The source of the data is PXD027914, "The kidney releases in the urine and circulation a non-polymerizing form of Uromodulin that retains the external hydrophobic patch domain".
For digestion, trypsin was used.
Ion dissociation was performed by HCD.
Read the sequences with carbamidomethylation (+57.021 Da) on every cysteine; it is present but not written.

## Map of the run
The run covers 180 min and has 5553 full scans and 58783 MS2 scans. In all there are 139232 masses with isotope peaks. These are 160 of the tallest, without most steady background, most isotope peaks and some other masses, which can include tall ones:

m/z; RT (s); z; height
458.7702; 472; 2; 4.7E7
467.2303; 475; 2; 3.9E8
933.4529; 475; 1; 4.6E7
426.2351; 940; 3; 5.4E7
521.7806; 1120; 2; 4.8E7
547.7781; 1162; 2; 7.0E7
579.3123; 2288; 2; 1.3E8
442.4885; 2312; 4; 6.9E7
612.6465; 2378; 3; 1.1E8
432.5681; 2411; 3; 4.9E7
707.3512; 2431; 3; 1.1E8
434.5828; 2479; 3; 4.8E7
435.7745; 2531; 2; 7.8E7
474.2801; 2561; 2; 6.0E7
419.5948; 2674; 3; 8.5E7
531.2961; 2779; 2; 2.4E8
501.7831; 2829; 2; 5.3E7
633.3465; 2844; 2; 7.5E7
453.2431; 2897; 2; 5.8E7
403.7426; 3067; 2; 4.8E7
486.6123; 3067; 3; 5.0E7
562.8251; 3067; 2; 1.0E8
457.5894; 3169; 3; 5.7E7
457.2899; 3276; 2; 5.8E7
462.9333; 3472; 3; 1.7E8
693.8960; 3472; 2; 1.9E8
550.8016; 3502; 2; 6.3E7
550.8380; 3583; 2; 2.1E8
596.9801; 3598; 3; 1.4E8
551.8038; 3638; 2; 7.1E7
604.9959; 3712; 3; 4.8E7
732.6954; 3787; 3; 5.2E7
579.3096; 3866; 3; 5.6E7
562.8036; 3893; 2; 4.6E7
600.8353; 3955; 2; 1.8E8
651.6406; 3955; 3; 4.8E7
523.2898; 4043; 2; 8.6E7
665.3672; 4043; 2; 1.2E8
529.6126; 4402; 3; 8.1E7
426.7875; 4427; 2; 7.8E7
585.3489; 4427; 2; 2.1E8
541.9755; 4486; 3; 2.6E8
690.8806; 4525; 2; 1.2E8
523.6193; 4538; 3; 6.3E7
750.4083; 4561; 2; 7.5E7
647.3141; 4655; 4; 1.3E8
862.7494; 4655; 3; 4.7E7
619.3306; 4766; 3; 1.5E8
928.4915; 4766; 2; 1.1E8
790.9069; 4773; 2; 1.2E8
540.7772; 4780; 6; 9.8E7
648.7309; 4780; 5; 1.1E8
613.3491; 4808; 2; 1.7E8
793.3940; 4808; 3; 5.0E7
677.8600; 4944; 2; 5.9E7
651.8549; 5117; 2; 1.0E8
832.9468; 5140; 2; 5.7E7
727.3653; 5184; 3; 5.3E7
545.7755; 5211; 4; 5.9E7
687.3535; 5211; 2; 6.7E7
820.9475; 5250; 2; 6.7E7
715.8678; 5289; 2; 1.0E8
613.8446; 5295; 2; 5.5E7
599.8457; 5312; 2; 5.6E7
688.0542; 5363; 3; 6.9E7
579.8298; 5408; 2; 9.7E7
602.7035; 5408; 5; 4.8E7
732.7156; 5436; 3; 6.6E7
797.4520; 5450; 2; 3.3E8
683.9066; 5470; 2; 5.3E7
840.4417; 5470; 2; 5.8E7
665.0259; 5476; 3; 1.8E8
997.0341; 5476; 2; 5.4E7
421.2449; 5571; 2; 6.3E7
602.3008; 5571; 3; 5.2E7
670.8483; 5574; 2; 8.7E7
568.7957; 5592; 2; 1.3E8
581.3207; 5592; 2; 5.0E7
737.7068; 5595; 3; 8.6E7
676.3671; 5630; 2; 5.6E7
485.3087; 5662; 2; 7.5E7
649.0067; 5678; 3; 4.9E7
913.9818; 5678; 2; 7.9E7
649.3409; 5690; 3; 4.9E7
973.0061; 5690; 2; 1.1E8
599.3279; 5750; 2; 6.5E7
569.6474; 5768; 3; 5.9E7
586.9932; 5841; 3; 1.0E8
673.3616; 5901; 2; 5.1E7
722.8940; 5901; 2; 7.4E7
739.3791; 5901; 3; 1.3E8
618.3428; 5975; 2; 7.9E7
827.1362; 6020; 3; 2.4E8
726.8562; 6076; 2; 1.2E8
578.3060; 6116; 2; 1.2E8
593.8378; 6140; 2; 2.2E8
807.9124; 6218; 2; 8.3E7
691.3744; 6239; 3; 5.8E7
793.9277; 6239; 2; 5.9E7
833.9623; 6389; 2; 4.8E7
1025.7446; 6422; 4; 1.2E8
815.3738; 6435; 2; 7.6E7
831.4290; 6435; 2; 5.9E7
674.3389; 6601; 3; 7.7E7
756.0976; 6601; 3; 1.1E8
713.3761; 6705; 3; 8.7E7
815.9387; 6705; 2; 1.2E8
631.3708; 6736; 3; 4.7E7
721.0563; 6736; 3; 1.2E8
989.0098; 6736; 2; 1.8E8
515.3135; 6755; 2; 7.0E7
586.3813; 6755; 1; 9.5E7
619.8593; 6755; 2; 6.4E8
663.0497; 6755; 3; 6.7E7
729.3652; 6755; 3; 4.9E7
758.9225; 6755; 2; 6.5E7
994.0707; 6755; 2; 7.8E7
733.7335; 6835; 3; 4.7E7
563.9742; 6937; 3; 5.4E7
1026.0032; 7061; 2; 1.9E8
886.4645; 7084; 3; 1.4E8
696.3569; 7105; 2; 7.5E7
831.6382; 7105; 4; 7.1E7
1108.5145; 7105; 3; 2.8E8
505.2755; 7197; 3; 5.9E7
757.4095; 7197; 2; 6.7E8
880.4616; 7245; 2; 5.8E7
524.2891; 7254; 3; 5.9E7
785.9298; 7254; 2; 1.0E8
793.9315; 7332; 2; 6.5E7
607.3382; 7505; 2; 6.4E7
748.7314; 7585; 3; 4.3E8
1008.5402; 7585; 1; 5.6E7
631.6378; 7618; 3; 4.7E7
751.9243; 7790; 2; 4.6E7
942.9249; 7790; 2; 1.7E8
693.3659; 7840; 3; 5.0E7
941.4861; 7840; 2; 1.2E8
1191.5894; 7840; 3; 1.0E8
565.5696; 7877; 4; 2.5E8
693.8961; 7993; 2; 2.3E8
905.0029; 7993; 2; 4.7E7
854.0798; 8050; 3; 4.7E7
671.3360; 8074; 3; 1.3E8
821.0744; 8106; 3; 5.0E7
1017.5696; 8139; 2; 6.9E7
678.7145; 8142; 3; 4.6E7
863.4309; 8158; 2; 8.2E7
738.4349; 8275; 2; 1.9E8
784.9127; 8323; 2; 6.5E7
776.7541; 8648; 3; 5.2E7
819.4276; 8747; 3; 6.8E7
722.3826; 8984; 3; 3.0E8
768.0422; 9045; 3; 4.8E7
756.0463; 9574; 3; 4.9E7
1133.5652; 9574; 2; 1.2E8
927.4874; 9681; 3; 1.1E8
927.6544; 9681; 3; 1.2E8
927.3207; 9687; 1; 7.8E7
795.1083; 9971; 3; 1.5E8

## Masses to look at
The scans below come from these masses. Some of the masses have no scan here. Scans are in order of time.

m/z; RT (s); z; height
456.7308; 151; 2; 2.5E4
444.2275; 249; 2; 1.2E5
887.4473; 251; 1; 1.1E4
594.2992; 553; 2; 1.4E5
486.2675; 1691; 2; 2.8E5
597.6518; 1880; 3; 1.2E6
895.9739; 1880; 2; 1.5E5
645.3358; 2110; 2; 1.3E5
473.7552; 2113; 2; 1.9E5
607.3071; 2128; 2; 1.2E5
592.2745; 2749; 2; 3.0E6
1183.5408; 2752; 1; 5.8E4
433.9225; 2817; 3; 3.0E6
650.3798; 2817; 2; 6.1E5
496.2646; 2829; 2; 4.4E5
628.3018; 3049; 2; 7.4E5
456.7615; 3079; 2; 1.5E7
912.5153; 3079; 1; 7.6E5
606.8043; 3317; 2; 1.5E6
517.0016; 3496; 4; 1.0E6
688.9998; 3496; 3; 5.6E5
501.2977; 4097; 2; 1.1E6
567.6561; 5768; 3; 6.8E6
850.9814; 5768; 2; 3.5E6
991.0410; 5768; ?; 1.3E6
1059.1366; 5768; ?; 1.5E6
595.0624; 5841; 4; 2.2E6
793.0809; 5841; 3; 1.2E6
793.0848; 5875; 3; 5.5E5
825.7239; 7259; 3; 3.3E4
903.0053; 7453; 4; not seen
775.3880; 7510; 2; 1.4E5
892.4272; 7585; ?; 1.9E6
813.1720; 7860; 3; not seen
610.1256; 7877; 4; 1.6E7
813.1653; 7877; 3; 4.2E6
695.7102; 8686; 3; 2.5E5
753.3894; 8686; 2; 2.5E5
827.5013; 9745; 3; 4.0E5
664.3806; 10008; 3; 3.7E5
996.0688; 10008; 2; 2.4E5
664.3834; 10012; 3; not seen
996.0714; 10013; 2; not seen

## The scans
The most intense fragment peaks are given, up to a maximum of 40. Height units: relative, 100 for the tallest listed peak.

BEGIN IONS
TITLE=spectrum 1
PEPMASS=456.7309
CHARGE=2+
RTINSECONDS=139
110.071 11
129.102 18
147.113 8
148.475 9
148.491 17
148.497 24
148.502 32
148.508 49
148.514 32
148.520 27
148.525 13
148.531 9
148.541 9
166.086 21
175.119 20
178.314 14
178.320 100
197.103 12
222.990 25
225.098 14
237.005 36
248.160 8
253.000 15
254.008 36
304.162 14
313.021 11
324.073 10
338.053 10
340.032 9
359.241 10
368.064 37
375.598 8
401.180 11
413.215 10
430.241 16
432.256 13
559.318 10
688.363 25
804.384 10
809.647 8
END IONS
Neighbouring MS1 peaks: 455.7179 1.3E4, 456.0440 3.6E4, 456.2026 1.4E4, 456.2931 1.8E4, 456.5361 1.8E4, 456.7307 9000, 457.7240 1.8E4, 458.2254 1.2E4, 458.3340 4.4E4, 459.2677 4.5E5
Fragment matches:
175.119,y1 +R
559.318,y5
688.363,y6 +E
413.215,y7++ +H
225.098,b2 +SH
197.103,a2
110.071,Imm-H
Best match: SHEDVVAR
Estimated confidence: medium, 70%
Lower-ranked matches: anything else - very low, 30%

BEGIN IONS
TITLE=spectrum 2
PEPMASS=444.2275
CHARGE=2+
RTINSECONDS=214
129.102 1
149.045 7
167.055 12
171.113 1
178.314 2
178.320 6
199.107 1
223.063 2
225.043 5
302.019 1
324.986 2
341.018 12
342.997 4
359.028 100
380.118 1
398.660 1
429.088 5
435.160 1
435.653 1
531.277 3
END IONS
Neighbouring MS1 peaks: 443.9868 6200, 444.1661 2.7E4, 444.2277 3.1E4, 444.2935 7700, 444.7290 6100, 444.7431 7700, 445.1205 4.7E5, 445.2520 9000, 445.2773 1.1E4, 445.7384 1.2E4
Fragment matches:
531.277,y5
129.102,y1-H2O
Best match: ASPTPSEAK
Estimated confidence: low, 60%
Lower-ranked matches: anything else - low, 40%

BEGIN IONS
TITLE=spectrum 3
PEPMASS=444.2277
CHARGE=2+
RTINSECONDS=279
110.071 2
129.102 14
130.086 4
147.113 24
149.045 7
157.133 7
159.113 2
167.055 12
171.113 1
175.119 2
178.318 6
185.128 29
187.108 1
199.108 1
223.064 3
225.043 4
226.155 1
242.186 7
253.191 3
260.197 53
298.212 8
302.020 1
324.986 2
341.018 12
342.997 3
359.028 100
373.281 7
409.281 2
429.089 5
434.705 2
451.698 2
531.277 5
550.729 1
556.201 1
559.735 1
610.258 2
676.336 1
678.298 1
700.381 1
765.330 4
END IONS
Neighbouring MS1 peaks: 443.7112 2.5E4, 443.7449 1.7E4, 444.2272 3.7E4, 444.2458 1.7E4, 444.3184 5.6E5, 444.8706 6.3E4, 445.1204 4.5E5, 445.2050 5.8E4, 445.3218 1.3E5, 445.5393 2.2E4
Fragment matches:
147.113,y1 +K
531.277,y5
129.102,y1-H2O
130.086,y1-NH3
Best match: ASPTPSEAK
Estimated confidence: fairly high, 90%

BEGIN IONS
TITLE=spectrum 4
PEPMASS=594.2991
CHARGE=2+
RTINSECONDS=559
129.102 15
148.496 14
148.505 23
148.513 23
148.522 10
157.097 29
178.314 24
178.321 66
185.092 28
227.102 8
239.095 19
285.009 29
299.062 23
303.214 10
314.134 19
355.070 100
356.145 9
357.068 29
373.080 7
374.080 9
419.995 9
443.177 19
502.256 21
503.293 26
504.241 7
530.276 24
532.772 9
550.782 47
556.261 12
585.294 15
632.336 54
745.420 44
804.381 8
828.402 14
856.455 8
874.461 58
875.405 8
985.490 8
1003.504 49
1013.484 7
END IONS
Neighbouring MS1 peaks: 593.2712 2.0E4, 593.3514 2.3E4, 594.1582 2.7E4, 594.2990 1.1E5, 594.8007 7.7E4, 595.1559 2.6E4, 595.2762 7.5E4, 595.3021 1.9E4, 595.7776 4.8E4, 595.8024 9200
Fragment matches:
303.214,y2 +RK
503.293,y4 +AE
632.336,y5 +E
745.420,y6 +I
874.461,y7 +E
1003.504,y8 +E
502.256,y8++
550.782,y9++ +P
185.092,b2 +SP
314.134,b3 +E
443.177,b4 +E
556.261,b5 +I
129.102,y1-H2O
856.455,y7-H2O
985.490,y8-H2O
157.097,a2
585.294,parent-H2O++
227.102,PE internal
356.145,PEE internal
Best match: SPEEIEAERK
Estimated confidence: high, 99%

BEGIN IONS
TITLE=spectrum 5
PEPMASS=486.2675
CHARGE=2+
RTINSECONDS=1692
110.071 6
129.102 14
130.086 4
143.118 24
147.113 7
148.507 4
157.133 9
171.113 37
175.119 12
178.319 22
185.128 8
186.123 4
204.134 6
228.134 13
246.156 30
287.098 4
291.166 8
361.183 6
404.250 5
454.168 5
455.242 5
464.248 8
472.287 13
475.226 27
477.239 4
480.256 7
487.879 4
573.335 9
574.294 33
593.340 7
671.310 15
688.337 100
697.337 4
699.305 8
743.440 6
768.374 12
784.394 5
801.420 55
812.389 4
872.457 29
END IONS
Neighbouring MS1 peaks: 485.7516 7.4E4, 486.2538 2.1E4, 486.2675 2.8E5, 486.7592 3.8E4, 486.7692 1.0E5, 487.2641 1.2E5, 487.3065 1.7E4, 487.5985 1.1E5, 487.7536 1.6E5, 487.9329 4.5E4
Fragment matches:
175.119,y1 +R
246.156,y2 +A
361.183,y3 +D
475.226,y4 +N
574.294,y5 +V
688.337,y6 +N
801.420,y7 +I
872.457,y8 +A
171.113,b2 +VA
671.310,y6-NH3
784.394,y7-NH3
593.340,b6-H2O
143.118,a2
157.133,AI-CO internal
185.128,AI internal
228.134,IN internal
Best match: VAINVNDAR
Estimated confidence: high, 99%

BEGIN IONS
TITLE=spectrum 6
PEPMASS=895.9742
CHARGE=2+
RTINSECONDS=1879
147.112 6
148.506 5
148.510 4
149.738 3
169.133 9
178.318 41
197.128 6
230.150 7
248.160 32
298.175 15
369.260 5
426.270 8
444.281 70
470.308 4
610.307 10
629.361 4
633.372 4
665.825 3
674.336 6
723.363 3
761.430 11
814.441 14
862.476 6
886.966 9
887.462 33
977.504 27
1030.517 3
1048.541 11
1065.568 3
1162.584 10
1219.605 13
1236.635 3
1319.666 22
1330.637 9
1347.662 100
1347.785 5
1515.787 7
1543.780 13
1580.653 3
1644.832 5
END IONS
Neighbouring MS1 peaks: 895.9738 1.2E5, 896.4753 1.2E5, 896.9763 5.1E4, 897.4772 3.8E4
Fragment matches:
147.112,y1 +K
248.160,y2 +T
444.281,y4 +PV
629.361,y6 +GQ
814.441,y8 +AN
1030.517,y10 +TD
369.260,b3 +RLV
470.308,b4 +T
633.372,b5 +Y
761.430,b6 +Q
862.476,b7 +T
977.504,b8 +D
1048.541,b9 +A
1162.584,b10 +N
1219.605,b11 +G
610.307,b11++
1347.662,b12 +Q
674.336,b12++
1543.780,b14 +PV
1644.832,b15 +T
230.150,y2-H2O
426.270,y4-H2O
1330.637,b12-NH3
665.825,b12-NH3++
1319.666,a12
1515.787,a14
886.966,parent-H2O++
887.462,parent-NH3++
169.133,PV-CO internal
197.128,PV internal
298.175,PVT internal
Best match: RLVTYQTDANGQPVTK
Estimated confidence: high, 99%

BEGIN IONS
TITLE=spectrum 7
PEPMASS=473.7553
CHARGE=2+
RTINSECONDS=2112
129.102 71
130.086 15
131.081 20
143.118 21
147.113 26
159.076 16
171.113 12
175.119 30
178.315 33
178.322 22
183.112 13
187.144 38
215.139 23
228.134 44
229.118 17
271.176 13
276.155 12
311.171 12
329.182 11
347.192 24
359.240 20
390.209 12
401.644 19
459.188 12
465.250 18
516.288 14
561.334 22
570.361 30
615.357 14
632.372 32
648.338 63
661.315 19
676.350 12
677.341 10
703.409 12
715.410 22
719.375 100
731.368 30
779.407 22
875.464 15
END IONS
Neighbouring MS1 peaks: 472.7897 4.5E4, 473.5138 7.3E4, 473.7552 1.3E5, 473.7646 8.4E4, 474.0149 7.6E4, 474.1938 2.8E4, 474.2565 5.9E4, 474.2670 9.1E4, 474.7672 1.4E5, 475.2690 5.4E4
Fragment matches:
147.113,y1 +K
276.155,y2 +E
347.192,y3 +A
648.338,y6 +GMI
719.375,y7 +A
875.464,y9 +GV
228.134,b3 +AGV
129.102,y1-H2O
130.086,y1-NH3
329.182,y3-H2O
Best match: AGVAGMIAEK
Estimated confidence: fairly high, 95%

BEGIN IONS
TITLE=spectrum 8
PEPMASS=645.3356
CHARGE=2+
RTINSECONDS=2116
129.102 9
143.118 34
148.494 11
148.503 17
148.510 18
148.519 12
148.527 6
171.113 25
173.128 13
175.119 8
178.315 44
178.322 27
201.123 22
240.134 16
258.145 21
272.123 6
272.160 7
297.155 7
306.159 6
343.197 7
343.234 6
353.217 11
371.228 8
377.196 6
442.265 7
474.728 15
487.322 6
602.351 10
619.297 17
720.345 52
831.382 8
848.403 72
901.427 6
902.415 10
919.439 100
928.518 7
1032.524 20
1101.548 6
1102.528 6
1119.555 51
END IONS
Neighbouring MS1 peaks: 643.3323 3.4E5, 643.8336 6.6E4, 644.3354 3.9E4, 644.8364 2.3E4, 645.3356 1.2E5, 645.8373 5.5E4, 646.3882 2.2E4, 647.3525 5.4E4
Fragment matches:
175.119,y1 +R
306.159,y2 +M
377.196,y3 +A
619.297,y5 +NQ
720.345,y6 +T
848.403,y7 +Q
919.439,y8 +A
1032.524,y9 +L
1119.555,y10 +S
171.113,b2 +AV
258.145,b3 +S
371.228,b4 +L
442.265,b5 +A
831.382,y7-NH3
901.427,y8-H2O
902.415,y8-NH3
1101.548,y10-H2O
1102.528,y10-NH3
240.134,b3-H2O
353.217,b4-H2O
143.118,a2
343.234,a4
173.128,SL-CO internal
201.123,SL internal
272.160,SLA internal
Best match: AVSLAQTNQAMR
Estimated confidence: high, 99%

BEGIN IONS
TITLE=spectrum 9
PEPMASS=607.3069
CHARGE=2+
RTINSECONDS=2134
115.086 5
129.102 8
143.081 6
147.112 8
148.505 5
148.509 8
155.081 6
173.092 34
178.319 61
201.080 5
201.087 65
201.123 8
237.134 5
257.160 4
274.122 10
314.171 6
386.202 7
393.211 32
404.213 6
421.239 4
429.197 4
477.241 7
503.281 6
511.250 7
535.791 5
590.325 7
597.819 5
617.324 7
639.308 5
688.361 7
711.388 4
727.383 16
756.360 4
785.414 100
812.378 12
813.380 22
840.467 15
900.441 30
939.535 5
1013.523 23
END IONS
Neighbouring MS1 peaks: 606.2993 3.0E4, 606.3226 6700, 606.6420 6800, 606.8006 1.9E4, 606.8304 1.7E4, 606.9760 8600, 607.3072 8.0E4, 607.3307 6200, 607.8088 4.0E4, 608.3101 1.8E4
Fragment matches:
147.112,y1 +K
404.213,y3 +EQ
503.281,y4 +V
617.324,y5 +N
688.361,y6 +A
785.414,y7 +P
393.211,y7++
900.441,y8 +D
1013.523,y9 +L
201.087,b2 +AE
314.171,b3 +L
429.197,b4 +D
129.102,y1-H2O
257.160,y2-H2O
386.202,y3-H2O
173.092,a2
511.250,PANVE internal
639.308,PANVEQ internal
Best match: AELDPANVEQK
Estimated confidence: high, 99%

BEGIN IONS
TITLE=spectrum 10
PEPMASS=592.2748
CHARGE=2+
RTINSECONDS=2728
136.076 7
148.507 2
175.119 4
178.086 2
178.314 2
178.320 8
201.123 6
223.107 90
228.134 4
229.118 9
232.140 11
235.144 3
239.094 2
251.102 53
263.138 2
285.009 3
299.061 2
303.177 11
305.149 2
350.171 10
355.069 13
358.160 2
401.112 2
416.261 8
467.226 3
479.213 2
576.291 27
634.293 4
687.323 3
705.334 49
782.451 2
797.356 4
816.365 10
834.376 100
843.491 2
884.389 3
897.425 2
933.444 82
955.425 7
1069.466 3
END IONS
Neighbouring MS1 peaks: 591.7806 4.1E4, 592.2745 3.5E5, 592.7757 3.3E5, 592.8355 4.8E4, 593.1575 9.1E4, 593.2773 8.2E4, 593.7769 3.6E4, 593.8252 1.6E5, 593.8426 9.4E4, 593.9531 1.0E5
Fragment matches:
175.119,y1 +R
232.140,y2 +G
303.177,y3 +A
416.261,y4 +L
576.291,y5 +C
705.334,y6 +E
834.376,y7 +E
933.444,y8 +V
467.226,y8++
251.102,b2 +SY
350.171,b3 +V
479.213,b4 +E
687.323,y6-H2O
816.365,y7-H2O
223.107,a2
201.123,VE-CO internal
229.118,VE internal
235.144,YV-CO internal
263.138,YV internal
358.160,VEE internal
136.076,Imm-Y
Best match: SYVEECLAGR
Estimated confidence: high, 99%

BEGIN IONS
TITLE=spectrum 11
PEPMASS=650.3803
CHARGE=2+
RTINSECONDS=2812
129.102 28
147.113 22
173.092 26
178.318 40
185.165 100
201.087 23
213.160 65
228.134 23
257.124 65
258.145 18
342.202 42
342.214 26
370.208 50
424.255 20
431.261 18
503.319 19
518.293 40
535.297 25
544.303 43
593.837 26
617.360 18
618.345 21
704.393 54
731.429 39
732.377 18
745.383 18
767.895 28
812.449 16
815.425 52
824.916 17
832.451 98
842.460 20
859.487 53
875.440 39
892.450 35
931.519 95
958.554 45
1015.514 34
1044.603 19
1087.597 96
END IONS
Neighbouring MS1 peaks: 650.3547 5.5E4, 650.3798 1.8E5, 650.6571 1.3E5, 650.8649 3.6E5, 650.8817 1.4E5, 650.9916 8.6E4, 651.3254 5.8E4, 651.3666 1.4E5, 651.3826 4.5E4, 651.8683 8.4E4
Fragment matches:
147.113,y1 +K
503.319,y4 +KVE
618.345,y5 +D
731.429,y6 +L
859.487,y7 +Q
958.554,y8 +V
1087.597,y9 +E
544.303,y9++
593.837,y10++ +V
213.160,b2 +LV
342.202,b3 +E
129.102,y1-H2O
258.145,y2-H2O
842.460,y7-NH3
535.297,y9-H2O++
185.165,a2
228.134,VQ internal
Best match: LVEVQLDKVEK
Estimated confidence: high, 99%

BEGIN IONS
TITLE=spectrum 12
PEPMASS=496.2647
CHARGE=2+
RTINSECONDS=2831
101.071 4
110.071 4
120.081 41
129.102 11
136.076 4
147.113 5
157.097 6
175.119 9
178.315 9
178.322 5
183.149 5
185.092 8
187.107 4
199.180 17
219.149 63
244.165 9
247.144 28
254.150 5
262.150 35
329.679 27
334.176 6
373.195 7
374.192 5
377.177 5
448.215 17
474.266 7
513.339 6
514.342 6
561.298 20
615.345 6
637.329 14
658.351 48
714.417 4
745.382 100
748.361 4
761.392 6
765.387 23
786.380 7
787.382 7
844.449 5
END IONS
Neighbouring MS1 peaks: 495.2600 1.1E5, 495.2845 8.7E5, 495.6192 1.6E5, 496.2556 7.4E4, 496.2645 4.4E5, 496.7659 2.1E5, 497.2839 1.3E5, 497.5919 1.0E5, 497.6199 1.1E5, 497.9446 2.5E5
Fragment matches:
175.119,y1 +R
262.150,y2 +S
377.177,y3 +D
448.215,y4 +A
561.298,y5 +L
658.351,y6 +P
329.679,y6++
745.382,y7 +S
373.195,y7++
844.449,y8 +V
247.144,b2 +FV
334.176,b3 +S
615.345,b6 +PLA
219.149,a2
157.097,SP-CO internal
185.092,SP internal
187.107,VS internal
120.081,Imm-F
Best match: FVSPLADSR
Estimated confidence: high, 99%

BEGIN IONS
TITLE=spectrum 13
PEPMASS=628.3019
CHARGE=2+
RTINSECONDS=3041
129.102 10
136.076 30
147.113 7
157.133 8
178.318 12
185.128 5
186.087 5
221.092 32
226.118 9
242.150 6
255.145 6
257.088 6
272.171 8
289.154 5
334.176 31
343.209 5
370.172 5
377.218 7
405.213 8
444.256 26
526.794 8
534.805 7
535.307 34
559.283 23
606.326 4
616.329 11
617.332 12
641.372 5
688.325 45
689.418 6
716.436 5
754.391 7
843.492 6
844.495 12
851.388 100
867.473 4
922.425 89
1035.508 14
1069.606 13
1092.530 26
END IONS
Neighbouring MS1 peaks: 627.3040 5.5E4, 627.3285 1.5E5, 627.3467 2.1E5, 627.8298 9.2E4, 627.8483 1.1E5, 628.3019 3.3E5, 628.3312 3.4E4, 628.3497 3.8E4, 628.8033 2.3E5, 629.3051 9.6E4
Fragment matches:
272.171,y2 +PR
343.209,y3 +A
444.256,y4 +T
559.283,y5 +D
688.325,y6 +E
851.388,y7 +Y
922.425,y8 +A
1035.508,y9 +L
1092.530,y10 +G
221.092,b2 +YG
334.176,b3 +L
405.213,b4 +A
255.145,y2-NH3
377.218,a4
157.133,LA-CO internal
185.128,LA internal
242.150,GLA internal
136.076,Imm-Y
Best match: YGLAYEDTAPR
Estimated confidence: high, 99%

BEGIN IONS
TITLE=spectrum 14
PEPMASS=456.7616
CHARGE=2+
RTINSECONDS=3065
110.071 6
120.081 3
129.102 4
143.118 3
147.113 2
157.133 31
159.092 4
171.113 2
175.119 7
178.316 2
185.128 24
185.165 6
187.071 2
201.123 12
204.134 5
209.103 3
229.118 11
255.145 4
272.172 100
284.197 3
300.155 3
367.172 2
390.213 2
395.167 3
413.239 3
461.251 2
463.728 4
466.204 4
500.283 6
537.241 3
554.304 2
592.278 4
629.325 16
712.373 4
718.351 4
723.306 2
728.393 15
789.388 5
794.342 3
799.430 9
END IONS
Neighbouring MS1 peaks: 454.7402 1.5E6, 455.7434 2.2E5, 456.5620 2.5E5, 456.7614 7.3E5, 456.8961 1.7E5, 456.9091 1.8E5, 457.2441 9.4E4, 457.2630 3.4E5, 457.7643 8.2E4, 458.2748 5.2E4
Fragment matches:
175.119,y1 +R
272.172,y2 +P
500.283,y4 +ID
629.325,y5 +E
728.393,y6 +V
799.430,y7 +A
185.128,b2 +LA
284.197,b3 +V
413.239,b4 +E
255.145,y2-NH3
157.133,a2
143.118,AV-CO internal
171.113,AV internal
201.123,VE-CO internal
229.118,VE internal
Best match: LAVEIDPR
Estimated confidence: high, 99%
Looks chimeric with: ALDAAHAAADAWGK (3+, m/z 456.56): y1 147.113, y2 204.134, b3 300.155, y3 390.213, y4 461.251, y7 718.351, y8 789.388

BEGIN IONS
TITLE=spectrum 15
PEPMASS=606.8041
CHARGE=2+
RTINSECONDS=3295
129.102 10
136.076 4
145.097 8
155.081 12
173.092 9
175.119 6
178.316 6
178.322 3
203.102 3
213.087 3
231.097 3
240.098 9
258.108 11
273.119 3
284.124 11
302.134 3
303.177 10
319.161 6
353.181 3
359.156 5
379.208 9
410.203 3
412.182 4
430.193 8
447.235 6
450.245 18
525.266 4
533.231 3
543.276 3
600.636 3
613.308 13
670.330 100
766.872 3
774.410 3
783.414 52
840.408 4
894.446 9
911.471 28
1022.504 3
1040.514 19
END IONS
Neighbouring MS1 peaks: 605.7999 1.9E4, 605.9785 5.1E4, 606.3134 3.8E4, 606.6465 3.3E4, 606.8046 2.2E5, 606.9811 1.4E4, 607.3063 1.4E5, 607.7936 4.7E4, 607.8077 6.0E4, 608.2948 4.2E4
Fragment matches:
175.119,y1 +R
379.208,y3 +GF
450.245,y4 +A
613.308,y5 +Y
670.330,y6 +G
783.414,y7 +L
911.471,y8 +Q
1040.514,y9 +E
173.092,b2 +AT
302.134,b3 +E
430.193,b4 +Q
543.276,b5 +L
894.446,y8-NH3
1022.504,y9-H2O
155.081,b2-H2O
284.124,b3-H2O
412.182,b4-H2O
525.266,b5-H2O
145.097,a2
203.102,TE-CO internal
213.087,TE-H2O internal
231.097,TE internal
240.098,EQ-H2O internal
258.108,EQ internal
359.156,TEQ internal
136.076,Imm-Y
Best match: ATEQLGYAGFR
Estimated confidence: high, 99%

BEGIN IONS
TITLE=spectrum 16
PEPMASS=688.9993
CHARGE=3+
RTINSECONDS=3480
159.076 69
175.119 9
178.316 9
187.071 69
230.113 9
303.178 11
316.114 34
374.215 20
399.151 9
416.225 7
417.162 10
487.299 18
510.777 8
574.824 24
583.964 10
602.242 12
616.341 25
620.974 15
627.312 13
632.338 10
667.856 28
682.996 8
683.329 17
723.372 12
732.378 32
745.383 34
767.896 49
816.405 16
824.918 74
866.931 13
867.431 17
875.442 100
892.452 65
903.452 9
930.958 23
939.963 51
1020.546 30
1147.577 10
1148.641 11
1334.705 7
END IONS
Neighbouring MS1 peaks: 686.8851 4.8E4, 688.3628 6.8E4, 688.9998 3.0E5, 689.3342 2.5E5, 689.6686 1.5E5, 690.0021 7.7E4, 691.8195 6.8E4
Fragment matches:
175.119,y1 +R
303.178,y3 +GA
374.215,y4 +A
487.299,y5 +L
616.341,y6 +E
745.383,y7 +E
892.452,y8 +F
1020.546,y9 +K
510.777,y9++
1148.641,y10 +K
574.824,y10++
632.338,y11++ +D
1334.705,y12 +A
667.856,y12++
732.378,y13++ +E
767.896,y14++ +A
824.918,y15++ +N
875.442,y16++ +T
583.964,y16+++
939.963,y17++ +E
187.071,b2 +DA
316.114,b3 +E
417.162,b4 +T
602.242,b6 +NA
723.372,y13-H2O++
816.405,y15-NH3++
866.931,y16-NH3++
930.958,y17-H2O++
399.151,b4-H2O
159.076,a2
682.996,parent-H2O+++
683.329,parent-NH3+++
867.431,y16-NH3++ 13C
Best match: DAETNAEADKKFEELAGAR
Estimated confidence: high, 99%

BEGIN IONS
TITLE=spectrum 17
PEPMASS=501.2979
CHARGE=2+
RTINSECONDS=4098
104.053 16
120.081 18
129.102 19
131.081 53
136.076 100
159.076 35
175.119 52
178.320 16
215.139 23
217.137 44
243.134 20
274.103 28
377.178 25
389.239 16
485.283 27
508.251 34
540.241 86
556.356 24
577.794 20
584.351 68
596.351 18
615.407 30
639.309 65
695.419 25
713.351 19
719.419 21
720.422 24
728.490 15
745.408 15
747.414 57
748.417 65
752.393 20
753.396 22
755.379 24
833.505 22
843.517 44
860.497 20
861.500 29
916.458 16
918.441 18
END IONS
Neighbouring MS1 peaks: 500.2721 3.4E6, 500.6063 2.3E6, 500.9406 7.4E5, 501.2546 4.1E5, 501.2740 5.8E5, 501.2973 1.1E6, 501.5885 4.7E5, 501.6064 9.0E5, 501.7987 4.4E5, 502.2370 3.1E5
Fragment matches:
389.239,y3 +LEK
615.407,y5 +IL
728.490,y6 +I
843.517,y7 +D
159.076,b2 +SA
274.103,b3 +D
129.102,y1-H2O
131.081,a2
Best match: SADIILLEK
Estimated confidence: high, 98%

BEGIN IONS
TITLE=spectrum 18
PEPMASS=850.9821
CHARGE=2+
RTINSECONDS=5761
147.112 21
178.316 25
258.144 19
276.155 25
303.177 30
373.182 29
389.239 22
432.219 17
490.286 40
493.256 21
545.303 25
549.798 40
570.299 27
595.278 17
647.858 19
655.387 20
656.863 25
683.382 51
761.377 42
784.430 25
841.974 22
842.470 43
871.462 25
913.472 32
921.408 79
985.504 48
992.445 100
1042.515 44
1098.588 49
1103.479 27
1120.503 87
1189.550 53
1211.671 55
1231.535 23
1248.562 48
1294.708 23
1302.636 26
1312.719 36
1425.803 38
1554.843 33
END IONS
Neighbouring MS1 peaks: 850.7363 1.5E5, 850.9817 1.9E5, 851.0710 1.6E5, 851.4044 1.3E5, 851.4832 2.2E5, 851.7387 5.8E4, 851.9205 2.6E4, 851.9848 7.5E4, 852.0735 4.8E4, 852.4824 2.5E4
Fragment matches:
147.112,y1 +K
276.155,y2 +E
389.239,y3 +L
490.286,y4 +T
373.182,b3 +RTD
871.462,b8
985.504,b9 +N
493.256,b9++
1098.588,b10 +L
549.798,b10++
1211.671,b11 +L
1312.719,b12 +T
656.863,b12++
1425.803,b13 +L
1554.843,b14 +E
258.144,y2-H2O
1294.708,b12-H2O
647.858,b12-H2O++
841.974,parent-H2O++
842.470,parent-NH3++
Best match: RTDGNITLNLLTLEK
Estimated confidence: high, 99%
Looks chimeric with: GREVQITEEM[Oxidation]IQQACSELEQR (3+, m/z 850.74): y2 303.177, y3 432.219, y4 545.303, b5 570.299, b6 683.382, y6 761.377, b7 784.430, b8 913.472, y7 921.408, y8 992.445, b9 1042.515, y9 1120.503, b10 1189.550, y10 1248.562, b11 1302.636

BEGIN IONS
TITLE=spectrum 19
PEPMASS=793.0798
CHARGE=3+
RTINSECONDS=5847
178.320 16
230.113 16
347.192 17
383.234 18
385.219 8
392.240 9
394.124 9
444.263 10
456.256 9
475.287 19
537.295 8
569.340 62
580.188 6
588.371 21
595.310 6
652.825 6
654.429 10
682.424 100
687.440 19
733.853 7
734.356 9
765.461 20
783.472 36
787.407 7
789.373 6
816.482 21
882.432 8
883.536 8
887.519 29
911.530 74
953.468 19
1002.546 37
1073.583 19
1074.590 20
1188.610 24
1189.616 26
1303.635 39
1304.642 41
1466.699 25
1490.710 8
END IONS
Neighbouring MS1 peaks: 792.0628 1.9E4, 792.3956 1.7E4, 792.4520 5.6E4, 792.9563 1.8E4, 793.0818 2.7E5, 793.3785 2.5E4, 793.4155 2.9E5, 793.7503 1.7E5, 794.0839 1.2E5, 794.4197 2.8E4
Fragment matches:
347.192,y3 +AEK
475.287,y4 +K
588.371,y5 +L
687.440,y6 +V
816.482,y7 +E
887.519,y8 +A
444.263,y8++
1002.546,y9 +D
1073.583,y10 +A
537.295,y10++
1188.610,y11 +D
1303.635,y12 +D
1466.699,y13 +Y
733.853,y13++
385.219,b3 +RLD
456.256,b4 +A
569.340,b5 +L
682.424,b6 +L
783.472,b7 +T
392.240,b7++
911.530,b8 +Q
1074.590,b9 +Y
1189.616,b10 +D
595.310,b10++
1304.642,b11 +D
652.825,b11++
1490.710,b13 +AD
789.373,y14-NH3++
765.461,b7-H2O
383.234,b7-H2O++
654.429,a6
883.536,a8
787.407,parent-NH3+++
230.113,TQ internal
394.124,YDD internal
734.356,y13++ 13C
Best match: RLDALLTQYDDADAEVLKAEK
Estimated confidence: high, 99%

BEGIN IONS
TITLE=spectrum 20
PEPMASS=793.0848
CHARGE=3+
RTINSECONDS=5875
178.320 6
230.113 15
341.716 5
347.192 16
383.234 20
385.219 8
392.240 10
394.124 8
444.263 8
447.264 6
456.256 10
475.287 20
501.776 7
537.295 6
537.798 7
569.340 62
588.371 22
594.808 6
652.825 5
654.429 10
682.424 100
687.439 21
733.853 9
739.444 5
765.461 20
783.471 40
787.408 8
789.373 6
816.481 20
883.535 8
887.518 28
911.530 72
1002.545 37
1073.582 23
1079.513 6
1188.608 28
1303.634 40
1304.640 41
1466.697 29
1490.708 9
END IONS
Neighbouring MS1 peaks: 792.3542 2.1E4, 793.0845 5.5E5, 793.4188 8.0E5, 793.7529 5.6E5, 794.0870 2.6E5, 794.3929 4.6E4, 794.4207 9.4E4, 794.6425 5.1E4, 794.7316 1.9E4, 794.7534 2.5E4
Same precursor as scan 19 and at about the same time. Recurring here: that scan's y8++, y9, y10, y10++, y11, y12, y13 and y13++.
Fragment matches:
347.192,y3 +AEK
475.287,y4 +K
588.371,y5 +L
687.439,y6 +V
816.481,y7 +E
887.518,y8 +A
444.263,y8++
1002.545,y9 +D
501.776,y9++
1073.582,y10 +A
537.295,y10++
1188.608,y11 +D
594.808,y11++
1303.634,y12 +D
1466.697,y13 +Y
733.853,y13++
385.219,b3 +RLD
456.256,b4 +A
569.340,b5 +L
682.424,b6 +L
341.716,b6++
783.471,b7 +T
392.240,b7++
911.530,b8 +Q
537.798,b9++ +Y
1304.640,b11 +DD
652.825,b11++
1490.708,b13 +AD
789.373,y14-NH3++
765.461,b7-H2O
383.234,b7-H2O++
447.264,b8-H2O++
654.429,a6
883.535,a8
787.408,parent-NH3+++
230.113,TQ internal
394.124,YDD internal
Best match: RLDALLTQYDDADAEVLKAEK
Estimated confidence: fairly high, 90%

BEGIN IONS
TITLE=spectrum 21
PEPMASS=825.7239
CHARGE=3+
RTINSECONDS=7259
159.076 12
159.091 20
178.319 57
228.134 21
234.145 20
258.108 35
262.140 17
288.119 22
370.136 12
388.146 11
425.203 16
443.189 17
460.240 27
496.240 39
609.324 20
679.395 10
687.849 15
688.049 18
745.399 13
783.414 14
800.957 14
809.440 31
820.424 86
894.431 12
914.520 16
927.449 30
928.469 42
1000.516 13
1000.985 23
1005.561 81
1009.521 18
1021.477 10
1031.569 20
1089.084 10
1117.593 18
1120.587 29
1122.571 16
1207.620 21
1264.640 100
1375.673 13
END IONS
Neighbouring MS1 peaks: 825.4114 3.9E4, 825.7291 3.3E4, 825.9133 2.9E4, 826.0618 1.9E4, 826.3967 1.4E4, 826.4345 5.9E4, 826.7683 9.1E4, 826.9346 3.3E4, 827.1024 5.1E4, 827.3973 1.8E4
Fragment matches:
928.469,y8
927.449,y16++
1000.985,y17++ +F
159.076,b2 +TG
288.119,b3 +E
159.091,Imm-W
Best match: TGEWFGSDFYDLKPHMMTIAK with an M+1 precursor
Estimated confidence: fairly high, 90%

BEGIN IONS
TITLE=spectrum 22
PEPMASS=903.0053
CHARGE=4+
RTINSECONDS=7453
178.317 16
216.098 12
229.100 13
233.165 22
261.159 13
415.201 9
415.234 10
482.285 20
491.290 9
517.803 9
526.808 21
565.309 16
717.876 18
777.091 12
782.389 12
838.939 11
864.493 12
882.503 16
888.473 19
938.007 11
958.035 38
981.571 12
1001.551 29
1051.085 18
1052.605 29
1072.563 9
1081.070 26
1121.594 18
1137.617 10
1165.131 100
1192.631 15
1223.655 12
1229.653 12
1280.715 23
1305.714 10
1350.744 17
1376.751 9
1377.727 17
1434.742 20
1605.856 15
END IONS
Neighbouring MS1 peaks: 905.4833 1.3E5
Fragment matches:
565.309,y5
1121.594,y10
1192.631,y11 +A
1305.714,y12 +L
1376.751,y13 +A
1605.856,y15 +TQ
958.035,y18++ +PVI
1001.551,y19++ +S
1223.655,y23++
Best match: NIAGKPILSVAVEPFASPVITQALAGEEIKPSPHK
Estimated confidence: fairly high, 90%

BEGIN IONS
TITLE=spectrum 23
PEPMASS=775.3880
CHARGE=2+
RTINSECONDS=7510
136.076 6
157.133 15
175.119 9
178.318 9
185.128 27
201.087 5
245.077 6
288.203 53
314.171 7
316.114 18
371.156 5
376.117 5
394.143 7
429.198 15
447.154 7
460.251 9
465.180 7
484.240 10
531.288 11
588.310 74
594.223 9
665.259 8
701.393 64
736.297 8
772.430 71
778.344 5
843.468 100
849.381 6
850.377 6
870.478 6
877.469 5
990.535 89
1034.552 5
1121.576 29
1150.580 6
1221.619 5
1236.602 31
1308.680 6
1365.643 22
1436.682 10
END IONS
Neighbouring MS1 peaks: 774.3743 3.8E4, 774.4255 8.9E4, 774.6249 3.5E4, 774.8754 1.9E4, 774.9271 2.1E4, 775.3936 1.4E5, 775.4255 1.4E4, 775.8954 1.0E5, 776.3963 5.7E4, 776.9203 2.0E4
Fragment matches:
175.119,y1 +R
288.203,y2 +L
460.251,y4 +GD
531.288,y5 +A
588.310,y6 +G
701.393,y7 +L
772.430,y8 +A
843.468,y9 +A
990.535,y10 +F
1121.576,y11 +M
1236.602,y12 +D
1365.643,y13 +E
1436.682,y14 +A
185.128,b2 +IA
314.171,b3 +E
429.198,b4 +D
778.344,b7 +MFA
849.381,b8 +A
157.133,a2
201.087,AE internal
245.077,ED internal
316.114,AED internal
376.117,EDM internal
394.143,DMF internal
447.154,AEDM internal
465.180,DMFA internal
Best match: IAEDMFAALGAGDLR
Estimated confidence: high, 99%

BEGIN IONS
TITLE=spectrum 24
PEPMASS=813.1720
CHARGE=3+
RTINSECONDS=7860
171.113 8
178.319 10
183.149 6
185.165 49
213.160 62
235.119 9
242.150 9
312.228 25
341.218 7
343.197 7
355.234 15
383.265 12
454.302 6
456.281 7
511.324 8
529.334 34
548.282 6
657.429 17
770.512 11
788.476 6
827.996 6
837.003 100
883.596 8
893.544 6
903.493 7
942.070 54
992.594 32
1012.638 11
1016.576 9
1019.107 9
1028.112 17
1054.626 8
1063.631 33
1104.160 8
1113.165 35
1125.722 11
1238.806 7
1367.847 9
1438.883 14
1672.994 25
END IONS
Fragment matches:
529.334,y5
657.429,y6 +K
770.512,y7 +I
883.596,y8 +L
1012.638,y9 +E
1125.722,y10 +L
1238.806,y11 +I
1367.847,y12 +E
1438.883,y13 +A
788.476,y14++ +H
1672.994,y15 +P
837.003,y15++
893.544,y16++ +I
942.070,y17++ +P
992.594,y18++ +T
1028.112,y19++ +A
1063.631,y20++ +A
1113.165,y21++ +V
213.160,b2 +LV
312.228,b3 +V
383.265,b4 +A
454.302,b5 +A
511.324,y5-H2O
827.996,y15-H2O++
1019.107,y19-H2O++
1054.626,y20-H2O++
1104.160,y21-H2O++
185.165,a2
171.113,VA internal
235.119,PH internal
242.150,VAA internal
341.218,VVAA internal
343.197,VAAT internal
548.282,PHAEI internal
Best match: LVVAATPIPHAEILELIKPTLAK
Estimated confidence: fairly high, 90%

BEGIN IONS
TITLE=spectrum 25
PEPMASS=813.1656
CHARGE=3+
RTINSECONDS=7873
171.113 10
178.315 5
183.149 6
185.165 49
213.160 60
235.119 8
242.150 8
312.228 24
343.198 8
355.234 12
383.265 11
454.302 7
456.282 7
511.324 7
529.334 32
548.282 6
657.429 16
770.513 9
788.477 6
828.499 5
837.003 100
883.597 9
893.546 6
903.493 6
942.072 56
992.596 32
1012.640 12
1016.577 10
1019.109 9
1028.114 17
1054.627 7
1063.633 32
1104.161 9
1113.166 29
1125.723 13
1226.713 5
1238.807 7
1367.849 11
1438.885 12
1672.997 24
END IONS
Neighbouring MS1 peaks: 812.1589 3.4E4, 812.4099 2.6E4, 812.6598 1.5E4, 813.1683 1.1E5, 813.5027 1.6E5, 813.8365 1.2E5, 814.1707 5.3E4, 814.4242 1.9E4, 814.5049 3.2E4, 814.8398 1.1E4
Same precursor as scan 24 and at about the same time. Recurring here: scan 24's y15, y15++, y16++, y17++, y18++, y19++, y20++ and y21++.
Fragment matches:
529.334,y5
657.429,y6 +K
770.513,y7 +I
883.597,y8 +L
1012.640,y9 +E
1125.723,y10 +L
1238.807,y11 +I
1367.849,y12 +E
1438.885,y13 +A
788.477,y14++ +H
1672.997,y15 +P
837.003,y15++
893.546,y16++ +I
942.072,y17++ +P
992.596,y18++ +T
1028.114,y19++ +A
1063.633,y20++ +A
1113.166,y21++ +V
213.160,b2 +LV
312.228,b3 +V
383.265,b4 +A
454.302,b5 +A
511.324,y5-H2O
1019.109,y19-H2O++
1054.627,y20-H2O++
1104.161,y21-H2O++
185.165,a2
171.113,VA internal
235.119,PH internal
242.150,VAA internal
343.198,VAAT internal
548.282,PHAEI internal
Best match: LVVAATPIPHAEILELIKPTLAK
Estimated confidence: high, 99%

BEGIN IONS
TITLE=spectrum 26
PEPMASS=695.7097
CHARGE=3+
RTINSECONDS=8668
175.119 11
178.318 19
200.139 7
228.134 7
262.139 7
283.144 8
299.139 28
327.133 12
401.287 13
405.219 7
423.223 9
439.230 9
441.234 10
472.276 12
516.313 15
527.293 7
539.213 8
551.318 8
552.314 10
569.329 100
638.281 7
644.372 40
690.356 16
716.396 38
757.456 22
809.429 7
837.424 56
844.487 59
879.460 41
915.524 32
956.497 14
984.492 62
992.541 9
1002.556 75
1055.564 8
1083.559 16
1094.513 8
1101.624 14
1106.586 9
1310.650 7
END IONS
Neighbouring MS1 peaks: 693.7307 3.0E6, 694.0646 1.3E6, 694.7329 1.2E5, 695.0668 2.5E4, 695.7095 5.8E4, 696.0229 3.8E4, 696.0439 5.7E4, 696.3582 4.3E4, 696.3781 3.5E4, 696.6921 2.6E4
Fragment matches:
175.119,y1 +R
401.287,y3 +LL
516.313,y4 +D
644.372,y5 +Q
757.456,y6 +L
844.487,y7 +S
915.524,y8 +A
1002.556,y9 +S
1101.624,y10 +V
551.318,y10++
527.293,b4
690.356,b5 +Y
837.424,b6 +F
984.492,b7 +F
1083.559,b8 +V
1310.650,b11-H2O
809.429,a6
956.497,a7
1055.564,a8
Best match: LRQEYFFVSASLQDLLR
Estimated confidence: high, 99%
Looks chimeric with: YYETVGPGLNIYFPPIDK (3+, m/z 696.02): y2 262.139, b2 327.133, y4 472.276, y5 569.329, y6 716.396, y7 879.460, y8 992.541, b10 1094.513, y9 1106.586

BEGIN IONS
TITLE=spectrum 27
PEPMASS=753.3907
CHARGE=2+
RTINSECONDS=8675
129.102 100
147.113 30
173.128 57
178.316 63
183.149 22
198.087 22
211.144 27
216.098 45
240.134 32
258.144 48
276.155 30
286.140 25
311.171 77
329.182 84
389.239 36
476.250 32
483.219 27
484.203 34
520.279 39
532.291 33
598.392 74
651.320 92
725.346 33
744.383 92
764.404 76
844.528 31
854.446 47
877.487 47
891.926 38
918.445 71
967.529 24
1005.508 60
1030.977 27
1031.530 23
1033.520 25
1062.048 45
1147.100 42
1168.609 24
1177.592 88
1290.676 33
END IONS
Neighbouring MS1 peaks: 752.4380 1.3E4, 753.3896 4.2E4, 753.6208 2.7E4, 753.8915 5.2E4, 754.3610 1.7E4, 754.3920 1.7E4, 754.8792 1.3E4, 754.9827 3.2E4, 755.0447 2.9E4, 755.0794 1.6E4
Fragment matches:
147.113,y1 +K
276.155,y2 +E
389.239,y3 +L
520.279,y4 +M
651.320,y5 +M
764.404,y6 +I
877.487,y7 +L
1177.592,y10 +GDQ
1290.676,y11 +L
216.098,b2 +QS
329.182,b3 +L
129.102,y1-H2O
258.144,y2-H2O
198.087,b2-H2O
311.171,b3-H2O
483.219,b5-H2O
484.203,b5-NH3
725.346,b7-NH3
744.383,parent-H2O++
286.140,LGD internal
Best match: QSLGDQLIMMLEK
Estimated confidence: high, 99%

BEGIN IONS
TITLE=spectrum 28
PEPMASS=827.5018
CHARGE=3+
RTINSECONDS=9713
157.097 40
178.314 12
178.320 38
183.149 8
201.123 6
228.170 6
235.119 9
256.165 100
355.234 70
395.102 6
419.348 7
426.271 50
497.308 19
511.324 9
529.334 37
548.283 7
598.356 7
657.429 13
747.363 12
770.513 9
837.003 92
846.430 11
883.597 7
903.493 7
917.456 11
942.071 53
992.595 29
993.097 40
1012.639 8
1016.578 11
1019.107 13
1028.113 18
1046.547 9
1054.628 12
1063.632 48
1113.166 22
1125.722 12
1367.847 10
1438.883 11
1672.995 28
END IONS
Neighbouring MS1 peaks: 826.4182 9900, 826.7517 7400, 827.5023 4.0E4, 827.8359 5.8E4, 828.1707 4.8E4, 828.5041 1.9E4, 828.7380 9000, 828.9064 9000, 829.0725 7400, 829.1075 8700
Relative to scan 24, this peptide measures about 42.99 Da heavier. Shared peaks include scan 24's y13, y15, y15++, y17++, y18++, y19++, y20++ and y21++.
Fragment matches:
529.334,y5
657.429,y6 +K
770.513,y7 +I
883.597,y8 +L
1012.639,y9 +E
1125.722,y10 +L
1367.847,y12 +EI
1438.883,y13 +A
1672.995,y15 +PH
837.003,y15++
942.071,y17++ +PI
992.595,y18++ +T
1028.113,y19++ +A
1063.632,y20++ +A
1113.166,y21++ +V
157.097,b1 +[Carbamyl]-L
256.165,b2 +V
355.234,b3 +V
426.271,b4 +A
497.308,b5 +A
598.356,b6 +T
201.123,y2-NH3
511.324,y5-H2O
1019.107,y19-H2O++
1054.628,y20-H2O++
228.170,a2
235.119,PH internal
548.283,PHAEI internal
993.097,y18++ 13C
Best match: [Carbamyl]-LVVAATPIPHAEILELIKPTLAK
Estimated confidence: fairly high, 90%

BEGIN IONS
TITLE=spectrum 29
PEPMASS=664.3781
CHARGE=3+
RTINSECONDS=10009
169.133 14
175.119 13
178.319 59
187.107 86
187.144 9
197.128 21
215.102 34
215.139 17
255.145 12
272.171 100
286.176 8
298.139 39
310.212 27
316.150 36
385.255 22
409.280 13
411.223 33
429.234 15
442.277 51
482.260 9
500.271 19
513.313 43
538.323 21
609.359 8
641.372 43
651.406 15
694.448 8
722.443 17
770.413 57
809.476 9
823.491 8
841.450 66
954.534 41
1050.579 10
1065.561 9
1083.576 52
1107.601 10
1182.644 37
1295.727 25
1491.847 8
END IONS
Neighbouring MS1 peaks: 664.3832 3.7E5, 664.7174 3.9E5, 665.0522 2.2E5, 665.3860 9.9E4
Fragment matches:
175.119,y1 +R
272.171,y2 +P
385.255,y3 +I
442.277,y4 +G
513.313,y5 +A
641.372,y6 +Q
770.413,y7 +E
841.450,y8 +A
954.534,y9 +L
1083.576,y10 +E
1182.644,y11 +V
1295.727,y12 +L
1491.847,y14 +PV
215.102,b2 +DV
316.150,b3 +T
429.234,b4 +L
500.271,b5 +A
809.476,b8 +PVL
255.145,y2-NH3
1065.561,y10-H2O
298.139,b3-H2O
411.223,b4-H2O
482.260,b5-H2O
187.107,a2
169.133,PV-CO internal
187.144,TL-CO internal
197.128,PV internal
215.139,TL internal
286.176,TLA internal
310.212,PVL internal
409.280,PVLV internal
538.323,PVLVE internal
651.406,PVLVEL internal
Best match: DVTLAPVLVELAEQAGIPR
Estimated confidence: high, 99%

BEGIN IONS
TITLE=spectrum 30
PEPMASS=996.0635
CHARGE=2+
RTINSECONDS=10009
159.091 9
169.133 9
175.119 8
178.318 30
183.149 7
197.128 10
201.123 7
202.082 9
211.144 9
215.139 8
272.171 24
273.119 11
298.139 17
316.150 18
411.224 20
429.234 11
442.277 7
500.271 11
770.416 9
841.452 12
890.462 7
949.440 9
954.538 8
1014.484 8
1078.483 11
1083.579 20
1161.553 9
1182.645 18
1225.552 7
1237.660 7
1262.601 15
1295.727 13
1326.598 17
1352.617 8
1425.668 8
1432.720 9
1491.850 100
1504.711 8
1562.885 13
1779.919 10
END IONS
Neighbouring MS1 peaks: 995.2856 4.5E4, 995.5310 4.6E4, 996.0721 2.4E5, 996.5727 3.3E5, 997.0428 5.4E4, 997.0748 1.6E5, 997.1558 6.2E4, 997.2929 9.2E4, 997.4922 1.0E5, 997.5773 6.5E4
Same neutral mass as scan 29, at another charge and at about the same time. Shared peaks include scan 29's y4, y7, y8, y9, y10, y11, y12 and y14.
Fragment matches:
175.119,y1 +R
272.171,y2 +P
442.277,y4 +GI
770.416,y7 +EQA
841.452,y8 +A
954.538,y9 +L
1083.579,y10 +E
1182.645,y11 +V
1295.727,y12 +L
1491.850,y14 +PV
1562.885,y15 +A
316.150,b3 +DVT
429.234,b4 +L
500.271,b5 +A
298.139,b3-H2O
411.224,b4-H2O
169.133,PV-CO internal
183.149,IP-CO internal
197.128,PV internal
201.123,VT internal
211.144,IP internal
215.139,TL internal
Best match: DVTLAPVLVELAEQAGIPR
Estimated confidence: high, 99%

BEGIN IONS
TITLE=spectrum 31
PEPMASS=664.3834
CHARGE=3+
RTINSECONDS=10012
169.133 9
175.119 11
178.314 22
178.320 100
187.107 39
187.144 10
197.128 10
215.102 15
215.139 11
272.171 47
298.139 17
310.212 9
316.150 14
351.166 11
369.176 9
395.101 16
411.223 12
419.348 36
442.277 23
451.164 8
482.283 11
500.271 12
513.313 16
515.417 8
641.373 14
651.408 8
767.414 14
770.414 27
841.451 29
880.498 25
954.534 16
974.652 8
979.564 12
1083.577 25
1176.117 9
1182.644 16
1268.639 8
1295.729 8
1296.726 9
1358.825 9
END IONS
Same precursor as scan 29 and at about the same time. The peaks in common include scan 29's y5, y6, y7, y8, y9, y10, y11 and y12.
Fragment matches:
175.119,y1 +R
272.171,y2 +P
442.277,y4 +GI
513.313,y5 +A
641.373,y6 +Q
770.414,y7 +E
841.451,y8 +A
954.534,y9 +L
1083.577,y10 +E
1182.644,y11 +V
1295.729,y12 +L
215.102,b2 +DV
316.150,b3 +T
500.271,b5 +LA
880.498,y17-NH3++
298.139,b3-H2O
411.223,b4-H2O
187.107,a2
169.133,PV-CO internal
187.144,TL-CO internal
197.128,PV internal
215.139,TL internal
310.212,PVL internal
651.408,PVLVEL internal
1296.726,y12 13C
Best match: DVTLAPVLVELAEQAGIPR
Estimated confidence: fairly high, 90%

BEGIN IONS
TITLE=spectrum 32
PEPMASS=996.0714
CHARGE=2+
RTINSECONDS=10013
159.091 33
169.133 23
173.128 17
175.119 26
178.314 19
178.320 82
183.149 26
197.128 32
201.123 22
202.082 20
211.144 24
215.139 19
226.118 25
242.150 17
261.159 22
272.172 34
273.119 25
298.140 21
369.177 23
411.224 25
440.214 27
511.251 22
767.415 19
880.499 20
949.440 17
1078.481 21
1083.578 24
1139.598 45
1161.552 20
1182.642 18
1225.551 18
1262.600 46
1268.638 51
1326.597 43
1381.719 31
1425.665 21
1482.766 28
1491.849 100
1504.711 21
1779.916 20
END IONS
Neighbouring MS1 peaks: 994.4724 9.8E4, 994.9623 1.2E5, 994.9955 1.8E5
The same neutral mass as scan 31, at another charge and at about the same time. The peaks in common include scan 31's y1, y2, y10 and y11.
Fragment matches:
175.119,y1 +R
272.172,y2 +P
1083.578,y10
1182.642,y11 +V
1491.849,y14 +PVL
880.499,y17-NH3++
298.140,b3-H2O
411.224,b4-H2O
242.150,AGI internal
Best match: DVTLAPVLVELAEQAGIPR
Estimated confidence: medium, 65%
Lower-ranked matches: anything else - very low, 35%

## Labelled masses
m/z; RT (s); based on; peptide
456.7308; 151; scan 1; SHEDVVAR (uncertain)
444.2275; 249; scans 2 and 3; ASPTPSEAK
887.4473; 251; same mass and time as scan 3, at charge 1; ASPTPSEAK
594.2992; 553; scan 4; SPEEIEAERK
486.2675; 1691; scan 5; VAINVNDAR
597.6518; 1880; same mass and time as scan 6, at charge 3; RLVTYQTDANGQPVTK
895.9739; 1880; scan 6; RLVTYQTDANGQPVTK
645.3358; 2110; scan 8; AVSLAQTNQAMR
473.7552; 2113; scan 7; AGVAGMIAEK
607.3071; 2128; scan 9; AELDPANVEQK
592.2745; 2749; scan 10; SYVEECLAGR
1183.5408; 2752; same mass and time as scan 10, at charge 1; SYVEECLAGR
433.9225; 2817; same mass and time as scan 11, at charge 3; LVEVQLDKVEK
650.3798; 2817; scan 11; LVEVQLDKVEK
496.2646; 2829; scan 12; FVSPLADSR
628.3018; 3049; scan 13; YGLAYEDTAPR
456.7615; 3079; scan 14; LAVEIDPR
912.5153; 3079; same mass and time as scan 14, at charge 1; LAVEIDPR
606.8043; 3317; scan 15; ATEQLGYAGFR
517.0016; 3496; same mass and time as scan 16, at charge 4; DAETNAEADKKFEELAGAR
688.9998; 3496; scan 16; DAETNAEADKKFEELAGAR
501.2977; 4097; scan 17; SADIILLEK
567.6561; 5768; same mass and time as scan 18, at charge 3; RTDGNITLNLLTLEK
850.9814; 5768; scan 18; RTDGNITLNLLTLEK
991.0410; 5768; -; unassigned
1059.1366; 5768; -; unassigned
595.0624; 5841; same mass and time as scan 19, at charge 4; RLDALLTQYDDADAEVLKAEK
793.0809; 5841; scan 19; RLDALLTQYDDADAEVLKAEK
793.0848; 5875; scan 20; RLDALLTQYDDADAEVLKAEK
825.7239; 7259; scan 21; TGEWFGSDFYDLKPHMMTIAK with an M+1 precursor
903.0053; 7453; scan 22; NIAGKPILSVAVEPFASPVITQALAGEEIKPSPHK
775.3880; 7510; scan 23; IAEDMFAALGAGDLR
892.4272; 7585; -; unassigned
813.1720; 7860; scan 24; LVVAATPIPHAEILELIKPTLAK
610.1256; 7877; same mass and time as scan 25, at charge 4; LVVAATPIPHAEILELIKPTLAK
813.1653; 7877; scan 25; LVVAATPIPHAEILELIKPTLAK
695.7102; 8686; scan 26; LRQEYFFVSASLQDLLR
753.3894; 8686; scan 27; QSLGDQLIMMLEK
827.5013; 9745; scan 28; [Carbamyl]-LVVAATPIPHAEILELIKPTLAK
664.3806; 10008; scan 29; DVTLAPVLVELAEQAGIPR
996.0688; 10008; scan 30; DVTLAPVLVELAEQAGIPR
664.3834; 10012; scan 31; DVTLAPVLVELAEQAGIPR
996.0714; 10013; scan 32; DVTLAPVLVELAEQAGIPR (uncertain)